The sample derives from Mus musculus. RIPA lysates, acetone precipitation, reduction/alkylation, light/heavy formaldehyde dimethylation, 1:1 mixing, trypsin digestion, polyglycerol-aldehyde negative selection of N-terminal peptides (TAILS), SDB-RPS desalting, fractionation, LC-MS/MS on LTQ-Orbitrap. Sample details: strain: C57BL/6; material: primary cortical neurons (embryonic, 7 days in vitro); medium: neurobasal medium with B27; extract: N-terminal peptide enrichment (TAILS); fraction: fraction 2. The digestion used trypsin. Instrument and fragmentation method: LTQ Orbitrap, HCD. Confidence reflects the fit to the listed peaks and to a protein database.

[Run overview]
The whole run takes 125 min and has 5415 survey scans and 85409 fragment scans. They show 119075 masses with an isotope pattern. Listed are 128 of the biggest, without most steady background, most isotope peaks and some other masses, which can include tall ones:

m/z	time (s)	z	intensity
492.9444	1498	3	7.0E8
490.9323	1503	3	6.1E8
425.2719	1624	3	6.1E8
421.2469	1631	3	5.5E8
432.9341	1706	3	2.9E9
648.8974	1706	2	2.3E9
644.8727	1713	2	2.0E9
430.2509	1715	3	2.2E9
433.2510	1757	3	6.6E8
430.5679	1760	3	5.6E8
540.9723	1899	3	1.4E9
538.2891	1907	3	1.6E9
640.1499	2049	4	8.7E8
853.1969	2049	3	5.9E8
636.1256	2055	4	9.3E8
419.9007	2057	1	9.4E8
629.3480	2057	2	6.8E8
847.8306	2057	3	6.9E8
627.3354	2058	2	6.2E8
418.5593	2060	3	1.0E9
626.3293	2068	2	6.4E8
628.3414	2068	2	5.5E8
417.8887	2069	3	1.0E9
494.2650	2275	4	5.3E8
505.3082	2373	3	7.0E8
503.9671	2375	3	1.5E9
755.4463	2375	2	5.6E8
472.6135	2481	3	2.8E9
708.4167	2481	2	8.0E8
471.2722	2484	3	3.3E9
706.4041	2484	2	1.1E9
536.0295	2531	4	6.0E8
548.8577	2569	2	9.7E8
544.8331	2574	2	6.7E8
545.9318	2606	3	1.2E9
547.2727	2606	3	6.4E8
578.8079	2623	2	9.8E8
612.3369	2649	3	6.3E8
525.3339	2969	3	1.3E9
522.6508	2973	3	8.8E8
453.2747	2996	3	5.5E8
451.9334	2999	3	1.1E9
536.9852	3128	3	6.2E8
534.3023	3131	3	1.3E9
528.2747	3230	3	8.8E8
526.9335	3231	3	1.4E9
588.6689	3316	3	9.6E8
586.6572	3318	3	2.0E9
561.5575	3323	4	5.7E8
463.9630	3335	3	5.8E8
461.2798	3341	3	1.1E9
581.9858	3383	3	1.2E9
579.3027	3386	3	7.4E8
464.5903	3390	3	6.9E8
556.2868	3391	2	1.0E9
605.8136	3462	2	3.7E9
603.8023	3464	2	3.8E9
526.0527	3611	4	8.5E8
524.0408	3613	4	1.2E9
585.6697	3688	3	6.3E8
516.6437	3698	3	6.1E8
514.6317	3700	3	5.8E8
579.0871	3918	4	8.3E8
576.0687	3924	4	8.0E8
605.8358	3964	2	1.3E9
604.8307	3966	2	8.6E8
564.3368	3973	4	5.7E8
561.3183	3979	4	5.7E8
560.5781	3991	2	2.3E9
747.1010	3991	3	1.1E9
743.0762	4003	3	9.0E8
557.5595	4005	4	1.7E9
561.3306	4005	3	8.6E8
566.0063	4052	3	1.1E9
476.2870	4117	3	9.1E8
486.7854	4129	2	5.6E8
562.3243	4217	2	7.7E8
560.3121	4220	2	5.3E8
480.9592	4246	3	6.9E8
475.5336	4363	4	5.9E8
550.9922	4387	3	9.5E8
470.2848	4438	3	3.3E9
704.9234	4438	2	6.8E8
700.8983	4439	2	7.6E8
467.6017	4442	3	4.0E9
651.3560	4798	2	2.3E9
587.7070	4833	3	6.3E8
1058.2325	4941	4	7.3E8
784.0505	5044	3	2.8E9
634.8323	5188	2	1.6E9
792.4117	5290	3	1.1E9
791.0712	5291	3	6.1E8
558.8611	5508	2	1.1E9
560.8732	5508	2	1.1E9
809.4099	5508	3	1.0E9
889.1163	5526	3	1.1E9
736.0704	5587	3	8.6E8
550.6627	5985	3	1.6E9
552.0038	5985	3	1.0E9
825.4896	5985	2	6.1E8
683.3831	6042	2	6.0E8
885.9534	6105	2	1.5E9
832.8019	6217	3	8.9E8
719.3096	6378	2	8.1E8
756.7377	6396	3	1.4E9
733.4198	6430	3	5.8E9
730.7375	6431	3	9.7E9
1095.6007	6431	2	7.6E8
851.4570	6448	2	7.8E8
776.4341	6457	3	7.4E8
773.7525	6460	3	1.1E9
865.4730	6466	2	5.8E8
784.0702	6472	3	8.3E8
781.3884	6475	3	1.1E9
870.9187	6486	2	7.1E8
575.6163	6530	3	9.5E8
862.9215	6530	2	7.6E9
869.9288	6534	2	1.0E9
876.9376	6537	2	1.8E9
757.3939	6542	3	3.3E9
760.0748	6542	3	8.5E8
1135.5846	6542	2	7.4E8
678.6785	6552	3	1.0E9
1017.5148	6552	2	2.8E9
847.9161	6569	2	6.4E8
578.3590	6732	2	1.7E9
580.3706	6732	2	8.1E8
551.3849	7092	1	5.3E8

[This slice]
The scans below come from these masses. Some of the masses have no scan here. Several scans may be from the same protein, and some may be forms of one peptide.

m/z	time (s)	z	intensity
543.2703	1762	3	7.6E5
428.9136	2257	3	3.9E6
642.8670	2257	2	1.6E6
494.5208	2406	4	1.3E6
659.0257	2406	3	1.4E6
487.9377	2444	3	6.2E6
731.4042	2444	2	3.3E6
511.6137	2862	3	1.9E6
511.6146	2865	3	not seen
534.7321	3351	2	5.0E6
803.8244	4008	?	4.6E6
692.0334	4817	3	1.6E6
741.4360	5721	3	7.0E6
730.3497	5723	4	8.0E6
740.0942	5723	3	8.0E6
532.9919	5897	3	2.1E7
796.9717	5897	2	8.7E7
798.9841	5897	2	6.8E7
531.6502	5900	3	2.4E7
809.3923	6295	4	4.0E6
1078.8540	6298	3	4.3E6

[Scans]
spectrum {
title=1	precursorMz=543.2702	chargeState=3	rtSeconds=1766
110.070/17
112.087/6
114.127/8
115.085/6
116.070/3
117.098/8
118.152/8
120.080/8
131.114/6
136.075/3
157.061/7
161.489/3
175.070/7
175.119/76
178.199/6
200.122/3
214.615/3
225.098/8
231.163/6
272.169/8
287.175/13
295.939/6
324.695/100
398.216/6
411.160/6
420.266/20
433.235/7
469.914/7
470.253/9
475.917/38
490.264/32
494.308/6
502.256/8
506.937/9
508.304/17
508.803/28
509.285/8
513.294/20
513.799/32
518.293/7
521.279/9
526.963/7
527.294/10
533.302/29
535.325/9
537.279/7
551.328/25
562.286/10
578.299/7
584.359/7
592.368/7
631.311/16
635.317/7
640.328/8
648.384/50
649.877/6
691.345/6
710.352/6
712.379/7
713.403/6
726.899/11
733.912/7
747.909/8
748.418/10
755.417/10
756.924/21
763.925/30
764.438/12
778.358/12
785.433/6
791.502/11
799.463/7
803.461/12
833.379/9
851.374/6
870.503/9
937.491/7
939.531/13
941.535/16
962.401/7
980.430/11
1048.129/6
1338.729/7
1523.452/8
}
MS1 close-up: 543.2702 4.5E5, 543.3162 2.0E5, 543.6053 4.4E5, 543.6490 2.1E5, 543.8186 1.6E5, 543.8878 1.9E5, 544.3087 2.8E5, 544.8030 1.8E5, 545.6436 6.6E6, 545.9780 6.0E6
Candidates, best first:
1. SDFK[Dimethyl]EESEPGYK[Dimethyl]R: 35%
Protein: Glutamine--tRNA ligase (Qars1, Q8BML9), if the peptide is right
Fragment assignments:
112.087	imm. R-NH3
120.080	imm. F
136.075	imm. Y
175.070	a(2)
175.119	y(1)
324.695	y(5)^2+
475.917	y(11)^3+
494.308	y(3)
551.328	y(4)
562.286	int(FK[Dimethyl]EE)
648.384	y(5)
851.374	b(7)
980.430	b(8)

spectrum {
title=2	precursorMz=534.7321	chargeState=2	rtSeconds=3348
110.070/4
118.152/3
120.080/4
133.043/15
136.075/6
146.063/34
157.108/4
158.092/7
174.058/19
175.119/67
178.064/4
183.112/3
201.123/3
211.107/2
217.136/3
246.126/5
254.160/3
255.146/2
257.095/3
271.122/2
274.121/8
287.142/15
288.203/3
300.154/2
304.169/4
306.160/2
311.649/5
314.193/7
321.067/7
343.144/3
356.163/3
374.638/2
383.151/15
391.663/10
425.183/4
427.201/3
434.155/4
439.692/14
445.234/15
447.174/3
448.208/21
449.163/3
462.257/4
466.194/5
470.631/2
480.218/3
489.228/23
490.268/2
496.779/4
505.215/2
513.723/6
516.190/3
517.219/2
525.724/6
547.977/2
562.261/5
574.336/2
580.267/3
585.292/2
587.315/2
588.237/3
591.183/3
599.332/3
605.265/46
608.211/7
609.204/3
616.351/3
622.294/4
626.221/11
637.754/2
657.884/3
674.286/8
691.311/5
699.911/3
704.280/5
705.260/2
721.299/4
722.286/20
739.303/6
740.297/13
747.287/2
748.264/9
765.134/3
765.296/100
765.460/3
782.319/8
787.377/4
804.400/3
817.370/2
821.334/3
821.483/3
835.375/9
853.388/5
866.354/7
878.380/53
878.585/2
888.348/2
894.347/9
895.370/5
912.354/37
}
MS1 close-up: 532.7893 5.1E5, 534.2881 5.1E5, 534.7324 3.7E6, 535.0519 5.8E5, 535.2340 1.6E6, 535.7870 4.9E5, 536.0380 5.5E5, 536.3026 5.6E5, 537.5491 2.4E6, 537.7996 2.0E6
Candidates, best first:
1. [Acetyl]-MLC[Carbamidomethyl]C[Carbamidomethyl]MRR: 98%
Protein: Neuromodulin (Gap43, P06837)
Fragment assignments:
133.043	imm. C(cam)
146.063	a(1)
157.108	y(1)-H2O
158.092	y(1)-NH3
174.058	b(1)
175.119	y(1)
246.126	int(LC[Carbamidomethyl]-CO)
274.121	int(LC[Carbamidomethyl])
287.142	b(2)
311.649	y(4)^2+
314.193	y(2)-NH3
321.067	int(C[Carbamidomethyl]C[Carbamidomethyl])
383.151	y(5)-NH3^2+
391.663	y(5)^2+
434.155	int(LC[Carbamidomethyl]C[Carbamidomethyl])
439.692	y(6)-NH3^2+
445.234	y(3)-NH3
447.174	b(3)
448.208	y(6)^2+
462.257	y(3)
525.724	parent-H2O^2+
605.265	y(4)-NH3
608.211	int(C[Carbamidomethyl]C[Carbamidomethyl]MR)
622.294	y(4)
765.296	y(5)-NH3
782.319	y(5)
866.354	a(6)
878.380	y(6)-NH3
894.347	b(6)

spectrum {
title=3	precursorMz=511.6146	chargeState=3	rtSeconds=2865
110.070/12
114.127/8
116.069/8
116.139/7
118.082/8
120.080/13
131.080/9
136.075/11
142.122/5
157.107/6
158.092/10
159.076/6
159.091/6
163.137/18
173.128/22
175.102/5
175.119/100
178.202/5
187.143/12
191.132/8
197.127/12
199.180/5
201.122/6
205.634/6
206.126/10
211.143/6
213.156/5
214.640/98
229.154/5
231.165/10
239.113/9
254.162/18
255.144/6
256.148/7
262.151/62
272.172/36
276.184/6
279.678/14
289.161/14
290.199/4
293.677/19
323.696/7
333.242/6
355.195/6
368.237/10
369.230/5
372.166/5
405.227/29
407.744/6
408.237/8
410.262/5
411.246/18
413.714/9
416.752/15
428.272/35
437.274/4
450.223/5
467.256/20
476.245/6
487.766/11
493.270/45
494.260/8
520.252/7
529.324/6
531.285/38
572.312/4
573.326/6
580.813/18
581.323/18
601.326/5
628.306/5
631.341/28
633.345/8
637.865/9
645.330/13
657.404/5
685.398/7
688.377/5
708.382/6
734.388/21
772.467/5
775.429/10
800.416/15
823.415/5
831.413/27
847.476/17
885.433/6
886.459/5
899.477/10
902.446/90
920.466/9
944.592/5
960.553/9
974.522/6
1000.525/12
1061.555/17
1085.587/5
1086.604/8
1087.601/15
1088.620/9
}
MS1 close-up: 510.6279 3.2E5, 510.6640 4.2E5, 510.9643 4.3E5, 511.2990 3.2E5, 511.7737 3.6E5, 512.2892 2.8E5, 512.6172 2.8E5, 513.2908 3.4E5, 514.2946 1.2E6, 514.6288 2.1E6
Candidates, best first:
1. GTITVSAQELK[Dimethyl]DSR: 85%
Protein: Copine-1 (Cpne1, Q8C166)
Fragment assignments:
131.080	a(2)
157.107	y(1)-H2O
158.092	y(1)-NH3
159.076	b(2)
175.119	y(1)
262.151	y(2)
323.696	y(5)^2+
355.195	b(4)-H2O
487.766	y(8)^2+
531.285	y(9)^2+
580.813	y(10)^2+
631.341	y(11)^2+
775.429	y(6)
886.459	y(7)-NH3
974.522	y(8)
1000.525	b(10)
1061.555	y(9)

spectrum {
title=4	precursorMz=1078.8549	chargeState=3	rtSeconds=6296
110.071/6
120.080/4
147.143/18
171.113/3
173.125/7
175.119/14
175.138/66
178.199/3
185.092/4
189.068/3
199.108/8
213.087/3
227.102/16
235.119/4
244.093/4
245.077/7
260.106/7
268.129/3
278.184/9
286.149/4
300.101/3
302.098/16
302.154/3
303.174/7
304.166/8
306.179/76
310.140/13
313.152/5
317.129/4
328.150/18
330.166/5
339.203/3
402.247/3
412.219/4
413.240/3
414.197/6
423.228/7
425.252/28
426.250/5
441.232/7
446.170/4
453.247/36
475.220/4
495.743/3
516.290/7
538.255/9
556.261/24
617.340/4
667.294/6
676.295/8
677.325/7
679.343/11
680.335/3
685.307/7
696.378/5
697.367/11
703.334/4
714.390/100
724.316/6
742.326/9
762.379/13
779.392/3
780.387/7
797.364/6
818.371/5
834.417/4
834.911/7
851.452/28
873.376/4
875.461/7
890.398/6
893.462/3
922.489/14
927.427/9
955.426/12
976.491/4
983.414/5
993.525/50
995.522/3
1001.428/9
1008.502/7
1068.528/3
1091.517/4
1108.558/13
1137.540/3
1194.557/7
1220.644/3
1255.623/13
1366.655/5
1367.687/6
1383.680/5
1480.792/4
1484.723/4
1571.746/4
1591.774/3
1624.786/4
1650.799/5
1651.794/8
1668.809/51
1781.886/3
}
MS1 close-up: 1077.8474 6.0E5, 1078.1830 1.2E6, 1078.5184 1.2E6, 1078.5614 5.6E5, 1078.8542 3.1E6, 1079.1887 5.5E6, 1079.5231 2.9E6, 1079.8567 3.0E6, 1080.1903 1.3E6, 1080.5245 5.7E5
Candidates, best first:
1. [Dimethyl:2H(4)]-AAMFPETLDEGMQIPSTQFDAAHPTNVQR: 90%
Protein: Catenin beta-1 (Ctnnb1, Q02248)
Fragment assignments:
110.071	imm. H
120.080	imm. F
147.143	a(2)
171.113	int(PT-CO)
175.119	y(1)
175.138	b(2)
185.092	int(PS)
189.068	int(GM)
199.108	int(PT)
227.102	int(PE)
235.119	int(HP)
245.077	int(DE)
260.106	int(MQ)
278.184	a(3)
286.149	y(2)-NH3
302.098	int(DEG)
303.174	y(2)
306.179	b(3)
310.140	int(PET-H2O)
313.152	int(PTN)
317.129	int(GMQ)
328.150	int(PET)
330.166	int(TLD)
339.203	int(QIP)
402.247	y(3)
412.219	int(PTNV)
414.197	int(PSTQ)
425.252	a(4)
441.232	int(PETL)
446.170	int(EGMQ)
453.247	b(4)
475.220	int(FPET)
516.290	y(4)
556.261	int(PETLD)
617.340	y(5)
676.295	int(PSTQFD)
679.343	b(6)
685.307	int(PETLDE)
696.378	y(6)-H2O
697.367	y(6)-NH3
714.390	y(6)
762.379	b(7)-H2O
780.387	b(7)
834.417	y(7)-NH3
834.911	y(15)^2+
851.452	y(7)
875.461	b(8)-H2O
893.462	b(8)
922.489	y(8)
976.491	y(9)-NH3
993.525	y(9)
1008.502	b(9)
1091.517	y(10)-NH3
1108.558	y(10)
1137.540	b(10)
1194.557	b(11)
1255.623	y(11)
1366.655	y(12)-NH3
1383.680	y(12)
1484.723	y(13)
1571.746	y(14)
1650.799	y(15)-H2O
1651.794	y(15)-NH3
1668.809	y(15)
1781.886	y(16)

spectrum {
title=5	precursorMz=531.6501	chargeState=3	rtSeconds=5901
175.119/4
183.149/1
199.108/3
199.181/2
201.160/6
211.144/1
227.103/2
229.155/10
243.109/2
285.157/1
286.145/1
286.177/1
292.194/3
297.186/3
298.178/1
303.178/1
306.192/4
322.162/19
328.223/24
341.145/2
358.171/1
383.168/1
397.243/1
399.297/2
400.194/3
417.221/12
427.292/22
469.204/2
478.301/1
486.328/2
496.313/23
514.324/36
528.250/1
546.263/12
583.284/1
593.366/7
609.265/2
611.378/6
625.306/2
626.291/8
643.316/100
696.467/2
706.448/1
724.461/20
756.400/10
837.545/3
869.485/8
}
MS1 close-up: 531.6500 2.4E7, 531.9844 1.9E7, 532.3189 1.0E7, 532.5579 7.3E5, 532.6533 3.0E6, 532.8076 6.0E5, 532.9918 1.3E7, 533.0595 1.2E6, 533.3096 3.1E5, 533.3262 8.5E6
Candidates, best first:
1. [Dimethyl]-SIVVSPILIPENQR: 90%
Protein: Cadherin-13 (Cdh13, Q9WTR5)
Fragment assignments:
175.119	y(1)
199.108	int(PE-CO)
201.160	a(2)
211.144	b(2)-H2O
227.103	int(PE)
229.155	b(2)
243.109	int(NQ)
286.177	int(VVS)
298.178	int(SPI)
303.178	y(2)
322.162	y(5)^2+
328.223	b(3)
341.145	int(PEN)
397.243	int(VSPI)
399.297	a(4)
400.194	y(3)-NH3
417.221	y(3)
427.292	b(4)
469.204	int(PENQ)
486.328	a(5)
496.313	b(5)-H2O
514.324	b(5)
528.250	y(4)-H2O
546.263	y(4)
593.366	b(6)-H2O
611.378	b(6)
625.306	y(5)-H2O
626.291	y(5)-NH3
643.316	y(5)
696.467	a(7)
706.448	b(7)-H2O
724.461	b(7)
756.400	y(6)
837.545	b(8)
869.485	y(7)

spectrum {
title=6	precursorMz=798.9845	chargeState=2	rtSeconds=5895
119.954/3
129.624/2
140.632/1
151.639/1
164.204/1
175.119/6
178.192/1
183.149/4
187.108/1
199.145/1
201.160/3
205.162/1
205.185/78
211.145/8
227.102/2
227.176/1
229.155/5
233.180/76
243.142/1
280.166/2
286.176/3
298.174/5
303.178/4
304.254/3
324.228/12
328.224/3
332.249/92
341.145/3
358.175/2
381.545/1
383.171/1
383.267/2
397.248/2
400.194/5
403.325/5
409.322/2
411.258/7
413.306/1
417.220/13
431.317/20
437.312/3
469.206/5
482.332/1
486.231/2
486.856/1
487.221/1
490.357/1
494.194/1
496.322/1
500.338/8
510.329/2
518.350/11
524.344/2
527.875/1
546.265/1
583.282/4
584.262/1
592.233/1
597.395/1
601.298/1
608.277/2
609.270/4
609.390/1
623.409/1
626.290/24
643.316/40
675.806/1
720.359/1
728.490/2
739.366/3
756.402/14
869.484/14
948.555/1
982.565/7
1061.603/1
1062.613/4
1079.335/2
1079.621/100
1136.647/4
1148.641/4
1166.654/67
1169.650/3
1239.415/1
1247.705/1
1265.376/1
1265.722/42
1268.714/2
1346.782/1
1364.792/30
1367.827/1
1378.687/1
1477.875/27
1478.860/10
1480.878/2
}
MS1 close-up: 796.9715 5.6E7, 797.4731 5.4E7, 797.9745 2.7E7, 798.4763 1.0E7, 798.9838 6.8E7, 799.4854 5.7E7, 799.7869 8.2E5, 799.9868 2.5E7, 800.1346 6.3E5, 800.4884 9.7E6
Relative to scan 5, this peptide measures about 4.03 Da heavier. Shared peaks include that scan's y(1), y(2), y(3), y(4), y(5), y(6) and y(7). Shifted by that mass: that scan's b(2) to 233.180, b(3) to 332.249, b(4) to 431.317, b(5) to 518.350, b(7) to 728.490.
Candidates, best first:
1. [Dimethyl:2H(4)]-SIVVSPILIPENQR: 90%
Protein: Cadherin-13 (Cdh13, Q9WTR5)
Fragment assignments:
175.119	y(1)
183.149	int(PI-CO)
187.108	int(VS)
199.145	int(VV)
205.185	a(2)
211.145	int(PI)
227.102	int(PE)
227.176	int(IL)
233.180	b(2)
286.176	int(VVS)
303.178	y(2)
304.254	a(3)
324.228	int(PIL)
332.249	b(3)
341.145	int(PEN)
397.248	int(VSPI)
400.194	y(3)-NH3
403.325	a(4)
411.258	int(SPIL)
413.306	b(4)-H2O
417.220	y(3)
431.317	b(4)
437.312	int(PILI)
469.206	int(PENQ)
490.357	a(5)
500.338	b(5)-H2O
518.350	b(5)
546.265	y(4)
597.395	b(6)-H2O
626.290	y(5)-NH3
643.316	y(5)
728.490	b(7)
756.402	y(6)
869.484	y(7)
982.565	y(8)
1061.603	y(9)-H2O
1079.621	y(9)
1148.641	y(10)-H2O
1166.654	y(10)
1247.705	y(11)-H2O
1265.722	y(11)
1346.782	y(12)-H2O
1364.792	y(12)
1477.875	y(13)

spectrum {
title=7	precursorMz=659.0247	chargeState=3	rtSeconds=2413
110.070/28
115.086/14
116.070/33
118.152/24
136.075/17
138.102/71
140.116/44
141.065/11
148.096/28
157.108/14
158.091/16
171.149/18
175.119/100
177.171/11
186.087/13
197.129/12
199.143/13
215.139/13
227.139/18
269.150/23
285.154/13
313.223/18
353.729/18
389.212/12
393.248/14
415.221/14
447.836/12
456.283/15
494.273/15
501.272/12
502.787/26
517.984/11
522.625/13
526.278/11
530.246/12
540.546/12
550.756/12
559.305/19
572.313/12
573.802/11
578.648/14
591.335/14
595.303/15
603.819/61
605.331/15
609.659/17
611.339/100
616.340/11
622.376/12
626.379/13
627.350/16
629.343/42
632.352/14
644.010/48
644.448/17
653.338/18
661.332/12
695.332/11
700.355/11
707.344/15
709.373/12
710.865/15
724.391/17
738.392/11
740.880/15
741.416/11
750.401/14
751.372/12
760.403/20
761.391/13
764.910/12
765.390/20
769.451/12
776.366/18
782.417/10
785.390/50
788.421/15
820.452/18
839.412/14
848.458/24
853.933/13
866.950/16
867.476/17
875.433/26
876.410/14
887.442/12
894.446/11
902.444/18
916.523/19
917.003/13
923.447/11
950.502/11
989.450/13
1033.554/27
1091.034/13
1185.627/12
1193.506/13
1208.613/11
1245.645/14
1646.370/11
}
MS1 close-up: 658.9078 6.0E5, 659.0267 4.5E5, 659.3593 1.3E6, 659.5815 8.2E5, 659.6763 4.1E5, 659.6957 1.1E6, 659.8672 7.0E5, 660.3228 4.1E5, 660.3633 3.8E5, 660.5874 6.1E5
Candidates, best first:
1. [Dimethyl]-DVGK[Dimethyl]VVDSDRPEGSK[Dimethyl]FR: 90%
Protein: Cadherin-13 (Cdh13, Q9WTR5)
Fragment assignments:
116.070	a(1)
157.108	y(1)-H2O
158.091	y(1)-NH3
175.119	y(1)
215.139	a(2)
313.223	int(VGK[Dimethyl])
456.283	b(4)
494.273	y(8)-NH3^2+
502.787	y(8)^2+
595.303	y(10)-NH3^2+
603.819	y(10)^2+
605.331	y(5)-NH3
611.339	y(16)^3+
622.376	y(5)
653.338	parent-NH3^3+
661.332	y(11)^2+
710.865	y(12)^2+
740.880	b(14)-NH3^2+
760.403	y(13)^2+
769.451	b(7)
848.458	y(7)
916.523	y(16)^2+

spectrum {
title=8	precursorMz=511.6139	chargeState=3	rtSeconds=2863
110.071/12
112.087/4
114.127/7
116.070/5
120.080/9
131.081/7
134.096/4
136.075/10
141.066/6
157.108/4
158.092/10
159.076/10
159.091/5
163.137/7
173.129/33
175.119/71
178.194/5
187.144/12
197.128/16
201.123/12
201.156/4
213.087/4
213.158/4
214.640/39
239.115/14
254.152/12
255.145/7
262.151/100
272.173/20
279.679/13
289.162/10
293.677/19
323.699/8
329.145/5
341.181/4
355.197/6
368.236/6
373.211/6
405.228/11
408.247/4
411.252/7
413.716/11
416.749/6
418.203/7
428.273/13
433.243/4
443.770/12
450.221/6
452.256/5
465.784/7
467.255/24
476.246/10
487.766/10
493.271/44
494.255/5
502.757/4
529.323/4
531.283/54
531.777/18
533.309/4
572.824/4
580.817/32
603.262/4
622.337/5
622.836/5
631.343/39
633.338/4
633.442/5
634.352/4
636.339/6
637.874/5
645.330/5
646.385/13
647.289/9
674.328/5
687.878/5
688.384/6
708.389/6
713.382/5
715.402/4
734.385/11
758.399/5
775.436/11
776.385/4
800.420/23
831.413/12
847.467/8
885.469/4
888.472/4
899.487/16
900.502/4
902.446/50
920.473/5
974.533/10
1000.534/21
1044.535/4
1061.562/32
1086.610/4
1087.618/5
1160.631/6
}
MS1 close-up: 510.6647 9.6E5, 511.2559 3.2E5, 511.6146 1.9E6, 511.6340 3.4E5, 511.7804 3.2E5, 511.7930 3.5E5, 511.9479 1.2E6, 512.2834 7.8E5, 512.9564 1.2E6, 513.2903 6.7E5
Same precursor as scan 3 and at about the same time. Recurring here: that scan's y(5)^2+, y(6), y(8), y(8)^2+, y(9), y(9)^2+, y(10)^2+ and y(11)^2+.
Candidates, best first:
1. GTITVSAQELK[Dimethyl]DSR: 85%
Protein: Copine-1 (Cpne1, Q8C166)
Fragment assignments:
112.087	imm. R-NH3
131.081	a(2)
141.066	b(2)-H2O
157.108	y(1)-H2O
158.092	y(1)-NH3
159.076	b(2)
173.129	int(TV-CO)
175.119	y(1)
201.123	int(TV)
254.152	b(3)-H2O
262.151	y(2)
323.699	y(5)^2+
329.145	int(AQE)
355.197	b(4)-H2O
373.211	b(4)
452.256	y(7)^2+
487.766	y(8)^2+
531.283	y(9)^2+
533.309	y(4)
580.817	y(10)^2+
622.337	y(11)-H2O^2+
622.836	y(11)-NH3^2+
631.343	y(11)^2+
636.339	b(12)^2+
646.385	y(5)
687.878	y(12)^2+
688.384	y(12)^2+ 13C
758.399	b(8)
775.436	y(6)
885.469	y(7)-H2O
974.533	y(8)
1000.534	b(10)
1044.535	y(9)-NH3
1061.562	y(9)
1160.631	y(10)

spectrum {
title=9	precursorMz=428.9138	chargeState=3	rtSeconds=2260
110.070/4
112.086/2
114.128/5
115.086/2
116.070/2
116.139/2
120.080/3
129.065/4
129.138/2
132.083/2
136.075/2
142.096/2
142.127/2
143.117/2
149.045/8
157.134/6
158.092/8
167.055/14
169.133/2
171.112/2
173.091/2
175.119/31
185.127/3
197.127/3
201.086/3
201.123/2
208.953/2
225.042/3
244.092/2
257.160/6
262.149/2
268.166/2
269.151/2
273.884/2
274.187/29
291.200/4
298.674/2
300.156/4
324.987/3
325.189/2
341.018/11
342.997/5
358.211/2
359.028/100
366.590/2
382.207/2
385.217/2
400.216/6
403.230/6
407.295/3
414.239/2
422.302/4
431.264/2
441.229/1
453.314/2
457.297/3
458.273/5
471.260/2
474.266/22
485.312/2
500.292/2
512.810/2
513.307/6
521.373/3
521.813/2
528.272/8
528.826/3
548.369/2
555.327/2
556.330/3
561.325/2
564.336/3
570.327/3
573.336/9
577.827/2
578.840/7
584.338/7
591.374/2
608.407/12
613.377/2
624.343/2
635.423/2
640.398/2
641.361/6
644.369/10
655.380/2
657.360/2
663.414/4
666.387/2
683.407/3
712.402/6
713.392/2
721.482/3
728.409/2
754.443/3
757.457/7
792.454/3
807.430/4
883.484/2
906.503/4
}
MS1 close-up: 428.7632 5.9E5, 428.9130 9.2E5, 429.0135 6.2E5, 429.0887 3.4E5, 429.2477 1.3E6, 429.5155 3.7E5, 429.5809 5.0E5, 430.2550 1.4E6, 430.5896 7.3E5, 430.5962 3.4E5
Candidates, best first:
1. GANEK[Dimethyl]LAVAEVR: 90%
Protein: Nucleoprotein TPR (Tpr, F6ZDS4)
Fragment assignments:
112.086	imm. R-NH3
129.065	b(2)
158.092	y(1)-NH3
175.119	y(1)
257.160	y(2)-NH3
274.187	y(2)
300.156	int(VAE)
382.207	int(NEK[Dimethyl]-H2O)
385.217	y(3)-H2O
400.216	int(NEK[Dimethyl])
403.230	y(3)
457.297	y(8)^2+
471.260	int(ANEK[Dimethyl])
474.266	y(4)
512.810	y(9)-H2O^2+
513.307	y(9)-NH3^2+
521.813	y(9)^2+
528.272	b(5)
555.327	y(5)-H2O
570.327	y(10)-NH3^2+
573.336	y(5)
578.840	y(10)^2+
624.343	b(6)-NH3
641.361	b(6)
644.369	y(6)
712.402	b(7)
757.457	y(7)

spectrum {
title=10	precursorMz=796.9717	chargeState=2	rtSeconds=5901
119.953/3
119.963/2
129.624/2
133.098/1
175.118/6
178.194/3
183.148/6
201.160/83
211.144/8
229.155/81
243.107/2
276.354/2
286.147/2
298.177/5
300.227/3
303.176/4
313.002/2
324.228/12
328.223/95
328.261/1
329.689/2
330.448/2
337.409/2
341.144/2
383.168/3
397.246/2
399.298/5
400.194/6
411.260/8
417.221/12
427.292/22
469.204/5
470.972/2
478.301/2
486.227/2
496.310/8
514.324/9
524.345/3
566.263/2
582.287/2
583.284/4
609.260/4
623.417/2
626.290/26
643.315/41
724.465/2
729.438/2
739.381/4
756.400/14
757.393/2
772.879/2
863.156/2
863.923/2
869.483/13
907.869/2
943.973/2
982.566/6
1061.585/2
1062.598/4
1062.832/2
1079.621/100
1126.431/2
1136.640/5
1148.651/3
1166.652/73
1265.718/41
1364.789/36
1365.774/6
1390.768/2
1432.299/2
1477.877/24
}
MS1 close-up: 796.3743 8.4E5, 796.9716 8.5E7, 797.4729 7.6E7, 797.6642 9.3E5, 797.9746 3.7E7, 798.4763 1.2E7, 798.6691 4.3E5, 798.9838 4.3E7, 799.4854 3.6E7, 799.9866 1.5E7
Same neutral mass as scan 5, in a different charge state and at about the same time. Recurring here: that scan's b(5), b(7), y(1), y(2), y(3), y(5), y(6) and y(7).
Candidates, best first:
1. [Dimethyl]-SIVVSPILIPENQR: 90%
Protein: Cadherin-13 (Cdh13, Q9WTR5)
Fragment assignments:
175.118	y(1)
201.160	a(2)
211.144	b(2)-H2O
229.155	b(2)
243.107	int(NQ)
298.177	int(SPI)
300.227	a(3)
303.176	y(2)
324.228	int(PIL)
328.223	b(3)
341.144	int(PEN)
397.246	int(VSPI)
399.298	a(4)
400.194	y(3)-NH3
411.260	int(SPIL)
417.221	y(3)
427.292	b(4)
469.204	int(PENQ)
496.310	b(5)-H2O
514.324	b(5)
626.290	y(5)-NH3
643.315	y(5)
724.465	b(7)
756.400	y(6)
869.483	y(7)
982.566	y(8)
1062.598	y(9)-NH3
1079.621	y(9)
1148.651	y(10)-H2O
1166.652	y(10)
1265.718	y(11)
1364.789	y(12)
1477.877	y(13)

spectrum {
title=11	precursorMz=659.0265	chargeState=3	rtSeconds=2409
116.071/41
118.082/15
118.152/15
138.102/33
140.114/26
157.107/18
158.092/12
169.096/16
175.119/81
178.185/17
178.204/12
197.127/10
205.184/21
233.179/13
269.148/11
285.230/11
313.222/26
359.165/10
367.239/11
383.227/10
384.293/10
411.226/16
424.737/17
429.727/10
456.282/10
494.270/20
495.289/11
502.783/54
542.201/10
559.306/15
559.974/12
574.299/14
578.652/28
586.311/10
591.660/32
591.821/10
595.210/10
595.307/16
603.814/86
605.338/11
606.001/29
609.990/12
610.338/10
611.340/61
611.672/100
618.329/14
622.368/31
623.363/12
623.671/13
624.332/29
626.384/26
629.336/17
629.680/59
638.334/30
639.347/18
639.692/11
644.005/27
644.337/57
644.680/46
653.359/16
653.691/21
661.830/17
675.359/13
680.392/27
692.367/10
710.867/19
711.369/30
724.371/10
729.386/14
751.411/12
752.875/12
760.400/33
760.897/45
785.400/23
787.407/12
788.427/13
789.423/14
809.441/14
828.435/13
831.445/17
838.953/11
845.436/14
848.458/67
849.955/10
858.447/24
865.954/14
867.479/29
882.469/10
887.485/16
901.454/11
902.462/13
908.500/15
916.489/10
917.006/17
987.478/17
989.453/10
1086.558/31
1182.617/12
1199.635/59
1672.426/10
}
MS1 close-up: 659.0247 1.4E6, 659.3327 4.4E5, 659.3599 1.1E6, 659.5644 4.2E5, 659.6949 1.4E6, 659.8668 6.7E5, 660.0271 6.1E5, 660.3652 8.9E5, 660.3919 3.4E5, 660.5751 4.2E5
The same precursor as scan 7 and at about the same time. Recurring here: scan 7's y(1), y(5), y(7), y(8)^2+, y(10)^2+, y(12)^2+, y(13)^2+ and y(16)^3+.
Candidates, best first:
1. [Dimethyl]-DVGK[Dimethyl]VVDSDRPEGSK[Dimethyl]FR: 90%
Protein: Cadherin-13 (Cdh13, Q9WTR5)
Fragment assignments:
116.071	a(1)
157.107	y(1)-H2O
158.092	y(1)-NH3
175.119	y(1)
313.222	int(VGK[Dimethyl])
359.165	int(SDR)
424.737	y(7)^2+
456.282	b(4)
494.270	y(8)-NH3^2+
502.783	y(8)^2+
559.306	y(14)^3+
595.307	y(10)-NH3^2+
603.814	y(10)^2+
605.338	y(5)-NH3
611.340	y(16)^3+
611.672	y(16)^3+ 13C
622.368	y(5)
653.359	parent-NH3^3+
653.691	parent-NH3^3+ 13C
710.867	y(12)^2+
711.369	y(12)^2+ 13C
751.411	y(6)
760.400	y(13)^2+
760.897	y(13)^2+ 13C
831.445	y(7)-NH3
848.458	y(7)
858.447	y(15)-NH3^2+
916.489	y(16)^2+

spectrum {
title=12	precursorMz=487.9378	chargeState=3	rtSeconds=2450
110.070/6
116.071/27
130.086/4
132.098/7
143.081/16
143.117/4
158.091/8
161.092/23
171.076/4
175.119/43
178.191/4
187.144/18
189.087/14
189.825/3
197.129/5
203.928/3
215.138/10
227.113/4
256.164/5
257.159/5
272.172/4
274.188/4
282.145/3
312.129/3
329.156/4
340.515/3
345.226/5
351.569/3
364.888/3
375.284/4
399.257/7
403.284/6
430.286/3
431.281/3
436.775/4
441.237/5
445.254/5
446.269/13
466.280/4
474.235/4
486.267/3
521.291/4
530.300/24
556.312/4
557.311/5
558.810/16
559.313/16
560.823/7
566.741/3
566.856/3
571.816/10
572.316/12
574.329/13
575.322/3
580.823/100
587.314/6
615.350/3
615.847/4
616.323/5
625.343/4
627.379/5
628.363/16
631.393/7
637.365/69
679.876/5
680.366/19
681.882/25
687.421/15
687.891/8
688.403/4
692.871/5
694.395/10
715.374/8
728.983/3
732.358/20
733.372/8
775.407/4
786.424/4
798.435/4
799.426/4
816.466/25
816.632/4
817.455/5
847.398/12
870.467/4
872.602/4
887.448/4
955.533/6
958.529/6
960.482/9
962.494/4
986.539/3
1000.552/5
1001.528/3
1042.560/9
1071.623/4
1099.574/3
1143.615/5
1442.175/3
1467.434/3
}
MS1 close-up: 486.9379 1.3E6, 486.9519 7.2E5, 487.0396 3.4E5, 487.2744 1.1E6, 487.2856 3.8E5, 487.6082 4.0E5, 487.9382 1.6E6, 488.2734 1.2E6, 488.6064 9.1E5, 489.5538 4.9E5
Candidates, best first:
1. STITSREIQTAVR: 99%
Protein: Histone H2B type 1-C/E/G (H2bc4, Q6ZWY9) (or a close relative)
Fragment assignments:
158.091	y(1)-NH3
161.092	a(2)
171.076	b(2)-H2O
175.119	y(1)
187.144	int(TI-CO)
189.087	b(2)
197.129	int(TI-H2O)
215.138	int(TI)
257.159	y(2)-NH3
274.188	y(2)
345.226	y(3)
446.269	y(4)
474.235	int(TSRE)
486.267	int(SREI)
521.291	y(9)-H2O^2+
530.300	y(9)^2+
556.312	y(5)-H2O
557.311	y(5)-NH3
571.816	y(10)-H2O^2+
572.316	y(10)-NH3^2+
574.329	y(5)
580.823	y(10)^2+
628.363	y(11)-H2O^2+
637.365	y(11)^2+
687.421	y(6)
687.891	y(12)^2+
799.426	y(7)-NH3
816.466	y(7)
870.467	b(8)-H2O
955.533	y(8)-NH3
1042.560	y(9)-NH3
1099.574	b(10)-H2O
1143.615	y(10)-NH3

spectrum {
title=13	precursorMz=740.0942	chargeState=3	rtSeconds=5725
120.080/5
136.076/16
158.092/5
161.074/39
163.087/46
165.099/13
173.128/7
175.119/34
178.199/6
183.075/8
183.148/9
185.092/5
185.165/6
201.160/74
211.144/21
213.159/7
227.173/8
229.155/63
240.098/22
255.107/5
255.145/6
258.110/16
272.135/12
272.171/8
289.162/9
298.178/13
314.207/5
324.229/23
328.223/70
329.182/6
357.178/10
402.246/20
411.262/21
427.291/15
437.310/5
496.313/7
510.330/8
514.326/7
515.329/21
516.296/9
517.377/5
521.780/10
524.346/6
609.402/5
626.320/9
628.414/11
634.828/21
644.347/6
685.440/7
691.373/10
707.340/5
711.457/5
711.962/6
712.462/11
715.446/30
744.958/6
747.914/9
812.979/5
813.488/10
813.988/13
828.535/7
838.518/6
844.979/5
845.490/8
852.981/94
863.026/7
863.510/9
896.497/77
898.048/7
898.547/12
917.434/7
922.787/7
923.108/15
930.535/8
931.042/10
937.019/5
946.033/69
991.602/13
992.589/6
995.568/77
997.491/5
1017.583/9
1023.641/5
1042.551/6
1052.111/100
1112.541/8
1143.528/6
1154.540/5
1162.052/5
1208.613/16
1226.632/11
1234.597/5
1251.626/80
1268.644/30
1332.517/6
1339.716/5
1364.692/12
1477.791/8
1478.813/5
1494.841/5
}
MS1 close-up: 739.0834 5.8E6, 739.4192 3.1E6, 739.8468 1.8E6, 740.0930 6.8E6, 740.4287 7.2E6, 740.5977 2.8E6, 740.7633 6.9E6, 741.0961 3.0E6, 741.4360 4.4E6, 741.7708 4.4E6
Compared with scan 10, the neutral mass is about 625.33 Da heavier. Shared peaks include that scan's b(2), b(3), b(4), b(5) and y(1). Shifted by that mass: that scan's y(3) to 1042.551 (y(8) here), y(5) to 1268.644 (y(10) here).
Candidates, best first:
1. [Dimethyl]-SIVVSPILIPENQRQPFPR: 90%
Protein: Cadherin-13 (Cdh13, Q9WTR5)
Fragment assignments:
120.080	imm. F
158.092	y(1)-NH3
175.119	y(1)
185.092	int(SP)
185.165	int(IV-CO)
201.160	a(2)
211.144	b(2)-H2O
213.159	int(IV)
227.173	int(IL)
229.155	b(2)
255.145	y(2)-NH3
272.171	y(2)
298.178	int(SPI)
324.229	int(PIL)
328.223	b(3)
411.262	int(SPIL)
427.291	b(4)
437.310	int(PILI)
496.313	b(5)-H2O
514.326	b(5)
516.296	y(4)
521.780	y(8)^2+
626.320	y(10)-NH3^2+
634.828	y(10)^2+
644.347	y(5)
691.373	y(11)^2+
747.914	y(12)^2+
852.981	y(14)^2+
896.497	y(15)^2+
937.019	y(16)-H2O^2+
946.033	y(16)^2+
995.568	y(17)^2+
1042.551	y(8)
1052.111	y(18)^2+
1251.626	y(10)-NH3
1268.644	y(10)
1364.692	y(11)-NH3
1477.791	y(12)-NH3

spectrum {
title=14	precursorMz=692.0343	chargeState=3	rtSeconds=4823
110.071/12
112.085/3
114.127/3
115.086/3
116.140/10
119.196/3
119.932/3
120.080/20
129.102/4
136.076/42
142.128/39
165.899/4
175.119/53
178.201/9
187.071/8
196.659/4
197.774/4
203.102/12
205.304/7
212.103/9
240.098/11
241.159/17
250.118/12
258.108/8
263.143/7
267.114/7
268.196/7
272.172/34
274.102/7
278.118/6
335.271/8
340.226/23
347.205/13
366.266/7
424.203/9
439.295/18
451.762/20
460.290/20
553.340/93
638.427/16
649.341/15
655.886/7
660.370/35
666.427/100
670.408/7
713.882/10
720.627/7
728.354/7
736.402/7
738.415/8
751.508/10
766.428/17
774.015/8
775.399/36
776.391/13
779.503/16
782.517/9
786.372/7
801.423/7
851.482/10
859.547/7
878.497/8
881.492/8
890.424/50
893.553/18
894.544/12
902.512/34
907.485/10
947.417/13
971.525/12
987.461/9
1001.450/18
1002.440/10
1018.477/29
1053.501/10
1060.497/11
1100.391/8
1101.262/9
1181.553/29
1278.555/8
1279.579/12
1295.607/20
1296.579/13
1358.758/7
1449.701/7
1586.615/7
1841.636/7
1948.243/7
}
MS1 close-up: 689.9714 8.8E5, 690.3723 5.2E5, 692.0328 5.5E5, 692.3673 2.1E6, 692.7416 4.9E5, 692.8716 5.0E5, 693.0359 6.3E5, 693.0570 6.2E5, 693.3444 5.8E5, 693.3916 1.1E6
Candidates, best first:
1. [Dimethyl:2H(4)]-HAVVNLINYQDDAELATR: 90%
Protein: Catenin beta-1 (Ctnnb1, Q02248)
Fragment assignments:
110.071	imm. H
136.076	imm. Y
142.128	a(1)
175.119	y(1)
187.071	int(DA)
241.159	b(2)
340.226	b(3)
347.205	y(3)
439.295	b(4)
460.290	y(4)
553.340	b(5)
638.427	a(6)
660.370	y(6)
666.427	b(6)
775.399	y(7)
779.503	b(7)
890.424	y(8)
893.553	b(8)
1001.450	y(9)-NH3
1018.477	y(9)
1181.553	y(10)
1278.555	y(11)-NH3
1295.607	y(11)

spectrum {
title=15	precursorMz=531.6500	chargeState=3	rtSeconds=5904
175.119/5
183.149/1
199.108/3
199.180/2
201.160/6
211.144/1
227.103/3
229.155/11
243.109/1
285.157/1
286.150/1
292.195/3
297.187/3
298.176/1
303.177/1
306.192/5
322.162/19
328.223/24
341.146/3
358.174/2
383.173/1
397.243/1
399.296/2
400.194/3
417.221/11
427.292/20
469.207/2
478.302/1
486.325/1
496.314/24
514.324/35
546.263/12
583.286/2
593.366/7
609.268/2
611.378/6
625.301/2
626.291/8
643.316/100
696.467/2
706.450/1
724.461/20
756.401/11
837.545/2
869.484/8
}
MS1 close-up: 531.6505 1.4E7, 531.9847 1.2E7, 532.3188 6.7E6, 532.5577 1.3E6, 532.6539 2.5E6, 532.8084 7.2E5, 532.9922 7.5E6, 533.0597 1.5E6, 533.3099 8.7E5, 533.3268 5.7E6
The same precursor as scan 5 and at about the same time. Recurring here: that scan's y(1), y(2), y(3), y(4), y(5), y(5)^2+, y(6) and y(7).
Candidates, best first:
1. [Dimethyl]-SIVVSPILIPENQR: 90%
Protein: Cadherin-13 (Cdh13, Q9WTR5)
Fragment assignments:
175.119	y(1)
199.108	int(PE-CO)
201.160	a(2)
211.144	b(2)-H2O
227.103	int(PE)
229.155	b(2)
243.109	int(NQ)
286.150	y(2)-NH3
298.176	int(SPI)
303.177	y(2)
322.162	y(5)^2+
328.223	b(3)
341.146	int(PEN)
397.243	int(VSPI)
399.296	a(4)
400.194	y(3)-NH3
417.221	y(3)
427.292	b(4)
469.207	int(PENQ)
496.314	b(5)-H2O
514.324	b(5)
546.263	y(4)
593.366	b(6)-H2O
611.378	b(6)
625.301	y(5)-H2O
626.291	y(5)-NH3
643.316	y(5)
696.467	a(7)
706.450	b(7)-H2O
724.461	b(7)
756.401	y(6)
837.545	b(8)
869.484	y(7)

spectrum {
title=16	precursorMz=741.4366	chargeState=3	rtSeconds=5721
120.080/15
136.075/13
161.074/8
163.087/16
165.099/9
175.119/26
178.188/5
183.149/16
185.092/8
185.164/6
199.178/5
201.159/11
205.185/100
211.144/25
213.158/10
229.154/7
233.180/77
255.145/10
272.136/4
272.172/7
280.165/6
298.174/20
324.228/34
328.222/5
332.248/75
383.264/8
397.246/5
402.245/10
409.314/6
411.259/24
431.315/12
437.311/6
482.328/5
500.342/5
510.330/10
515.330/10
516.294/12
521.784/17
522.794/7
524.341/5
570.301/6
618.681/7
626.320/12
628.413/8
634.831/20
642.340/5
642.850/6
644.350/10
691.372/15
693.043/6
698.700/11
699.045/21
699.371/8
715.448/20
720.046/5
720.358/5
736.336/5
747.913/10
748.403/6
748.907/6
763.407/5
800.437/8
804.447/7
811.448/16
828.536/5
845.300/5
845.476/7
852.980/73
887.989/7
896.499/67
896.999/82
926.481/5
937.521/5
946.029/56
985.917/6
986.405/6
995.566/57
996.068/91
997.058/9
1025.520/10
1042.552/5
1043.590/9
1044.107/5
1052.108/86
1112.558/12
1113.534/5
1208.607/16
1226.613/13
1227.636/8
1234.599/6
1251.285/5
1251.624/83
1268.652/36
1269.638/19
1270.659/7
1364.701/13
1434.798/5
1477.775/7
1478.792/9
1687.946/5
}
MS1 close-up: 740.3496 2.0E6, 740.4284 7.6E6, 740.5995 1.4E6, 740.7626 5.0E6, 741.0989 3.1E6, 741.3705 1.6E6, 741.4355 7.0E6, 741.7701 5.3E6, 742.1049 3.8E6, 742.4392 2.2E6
Against scan 6, the neutral mass is about 625.33 Da heavier. The peaks in common include that scan's b(2), b(3), b(4) and y(1). Moved by the same mass: scan 6's y(3) to 1042.552 (y(8) here), y(5) to 1268.652 (y(10) here).
Candidates, best first:
1. [Dimethyl:2H(4)]-SIVVSPILIPENQRQPFPR: 90%
Protein: Cadherin-13 (Cdh13, Q9WTR5)
Fragment assignments:
120.080	imm. F
175.119	y(1)
183.149	int(PI-CO)
185.092	int(SP)
185.164	int(IV-CO)
205.185	a(2)
211.144	int(PI)
213.158	int(IV)
233.180	b(2)
255.145	y(2)-NH3
272.172	y(2)
280.165	int(SPI-H2O)
298.174	int(SPI)
324.228	int(PIL)
332.248	b(3)
397.246	int(VSPI)
411.259	int(SPIL)
431.315	b(4)
437.311	int(PILI)
500.342	b(5)-H2O
516.294	y(4)
521.784	y(8)^2+
626.320	y(10)-NH3^2+
634.831	y(10)^2+
644.350	y(5)
691.372	y(11)^2+
747.913	y(12)^2+
804.447	y(13)^2+
852.980	y(14)^2+
887.989	y(15)-NH3^2+
896.499	y(15)^2+
896.999	y(15)^2+ 13C
937.521	y(16)-NH3^2+
946.029	y(16)^2+
995.566	y(17)^2+
996.068	y(17)^2+ 13C
1025.520	y(8)-NH3
1042.552	y(8)
1043.590	y(18)-NH3^2+
1052.108	y(18)^2+
1251.624	y(10)-NH3
1268.652	y(10)
1364.701	y(11)-NH3

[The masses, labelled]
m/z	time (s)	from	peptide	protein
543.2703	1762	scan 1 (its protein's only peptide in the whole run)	SDFK[Dimethyl]EESEPGYK[Dimethyl]R (only a guess)	Qars1, if the peptide is right (rests on one peptide)
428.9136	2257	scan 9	GANEK[Dimethyl]LAVAEVR	Tpr
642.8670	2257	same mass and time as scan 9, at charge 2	GANEK[Dimethyl]LAVAEVR	Tpr
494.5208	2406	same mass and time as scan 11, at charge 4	[Dimethyl]-DVGK[Dimethyl]VVDSDRPEGSK[Dimethyl]FR	Cdh13
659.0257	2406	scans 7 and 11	[Dimethyl]-DVGK[Dimethyl]VVDSDRPEGSK[Dimethyl]FR	Cdh13
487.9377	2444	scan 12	STITSREIQTAVR	H2bc4 (or a close relative)
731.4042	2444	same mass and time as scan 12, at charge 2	STITSREIQTAVR	H2bc4 (or a close relative)
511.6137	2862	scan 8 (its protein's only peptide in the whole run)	GTITVSAQELK[Dimethyl]DSR	Cpne1 (rests on one peptide)
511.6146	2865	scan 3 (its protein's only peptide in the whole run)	GTITVSAQELK[Dimethyl]DSR	Cpne1 (rests on one peptide)
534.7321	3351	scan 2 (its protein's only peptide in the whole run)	[Acetyl]-MLC[Carbamidomethyl]C[Carbamidomethyl]MRR	Gap43 (rests on one peptide)
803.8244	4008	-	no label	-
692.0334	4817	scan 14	[Dimethyl:2H(4)]-HAVVNLINYQDDAELATR	Ctnnb1
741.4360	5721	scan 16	[Dimethyl:2H(4)]-SIVVSPILIPENQRQPFPR	Cdh13
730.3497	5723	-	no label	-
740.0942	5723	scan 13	[Dimethyl]-SIVVSPILIPENQRQPFPR	Cdh13
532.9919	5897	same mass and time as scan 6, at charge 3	[Dimethyl:2H(4)]-SIVVSPILIPENQR	Cdh13
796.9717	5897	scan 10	[Dimethyl]-SIVVSPILIPENQR	Cdh13
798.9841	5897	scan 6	[Dimethyl:2H(4)]-SIVVSPILIPENQR	Cdh13
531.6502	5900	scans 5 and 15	[Dimethyl]-SIVVSPILIPENQR	Cdh13
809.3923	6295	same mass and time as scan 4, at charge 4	[Dimethyl:2H(4)]-AAMFPETLDEGMQIPSTQFDAAHPTNVQR	Ctnnb1
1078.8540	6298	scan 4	[Dimethyl:2H(4)]-AAMFPETLDEGMQIPSTQFDAAHPTNVQR	Ctnnb1

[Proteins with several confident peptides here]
- Scans 4 and 14: 2 peptides of Catenin beta-1 (Ctnnb1, Q02248). These scans cover residues 96-124 and 134-151 of its 781 residues.
- Scans 5, 6, 7, 10, 11, 13, 15 and 16: 3 peptides of Cadherin-13 (Cdh13, Q9WTR5). These scans cover residues 139-174 of its 714 residues.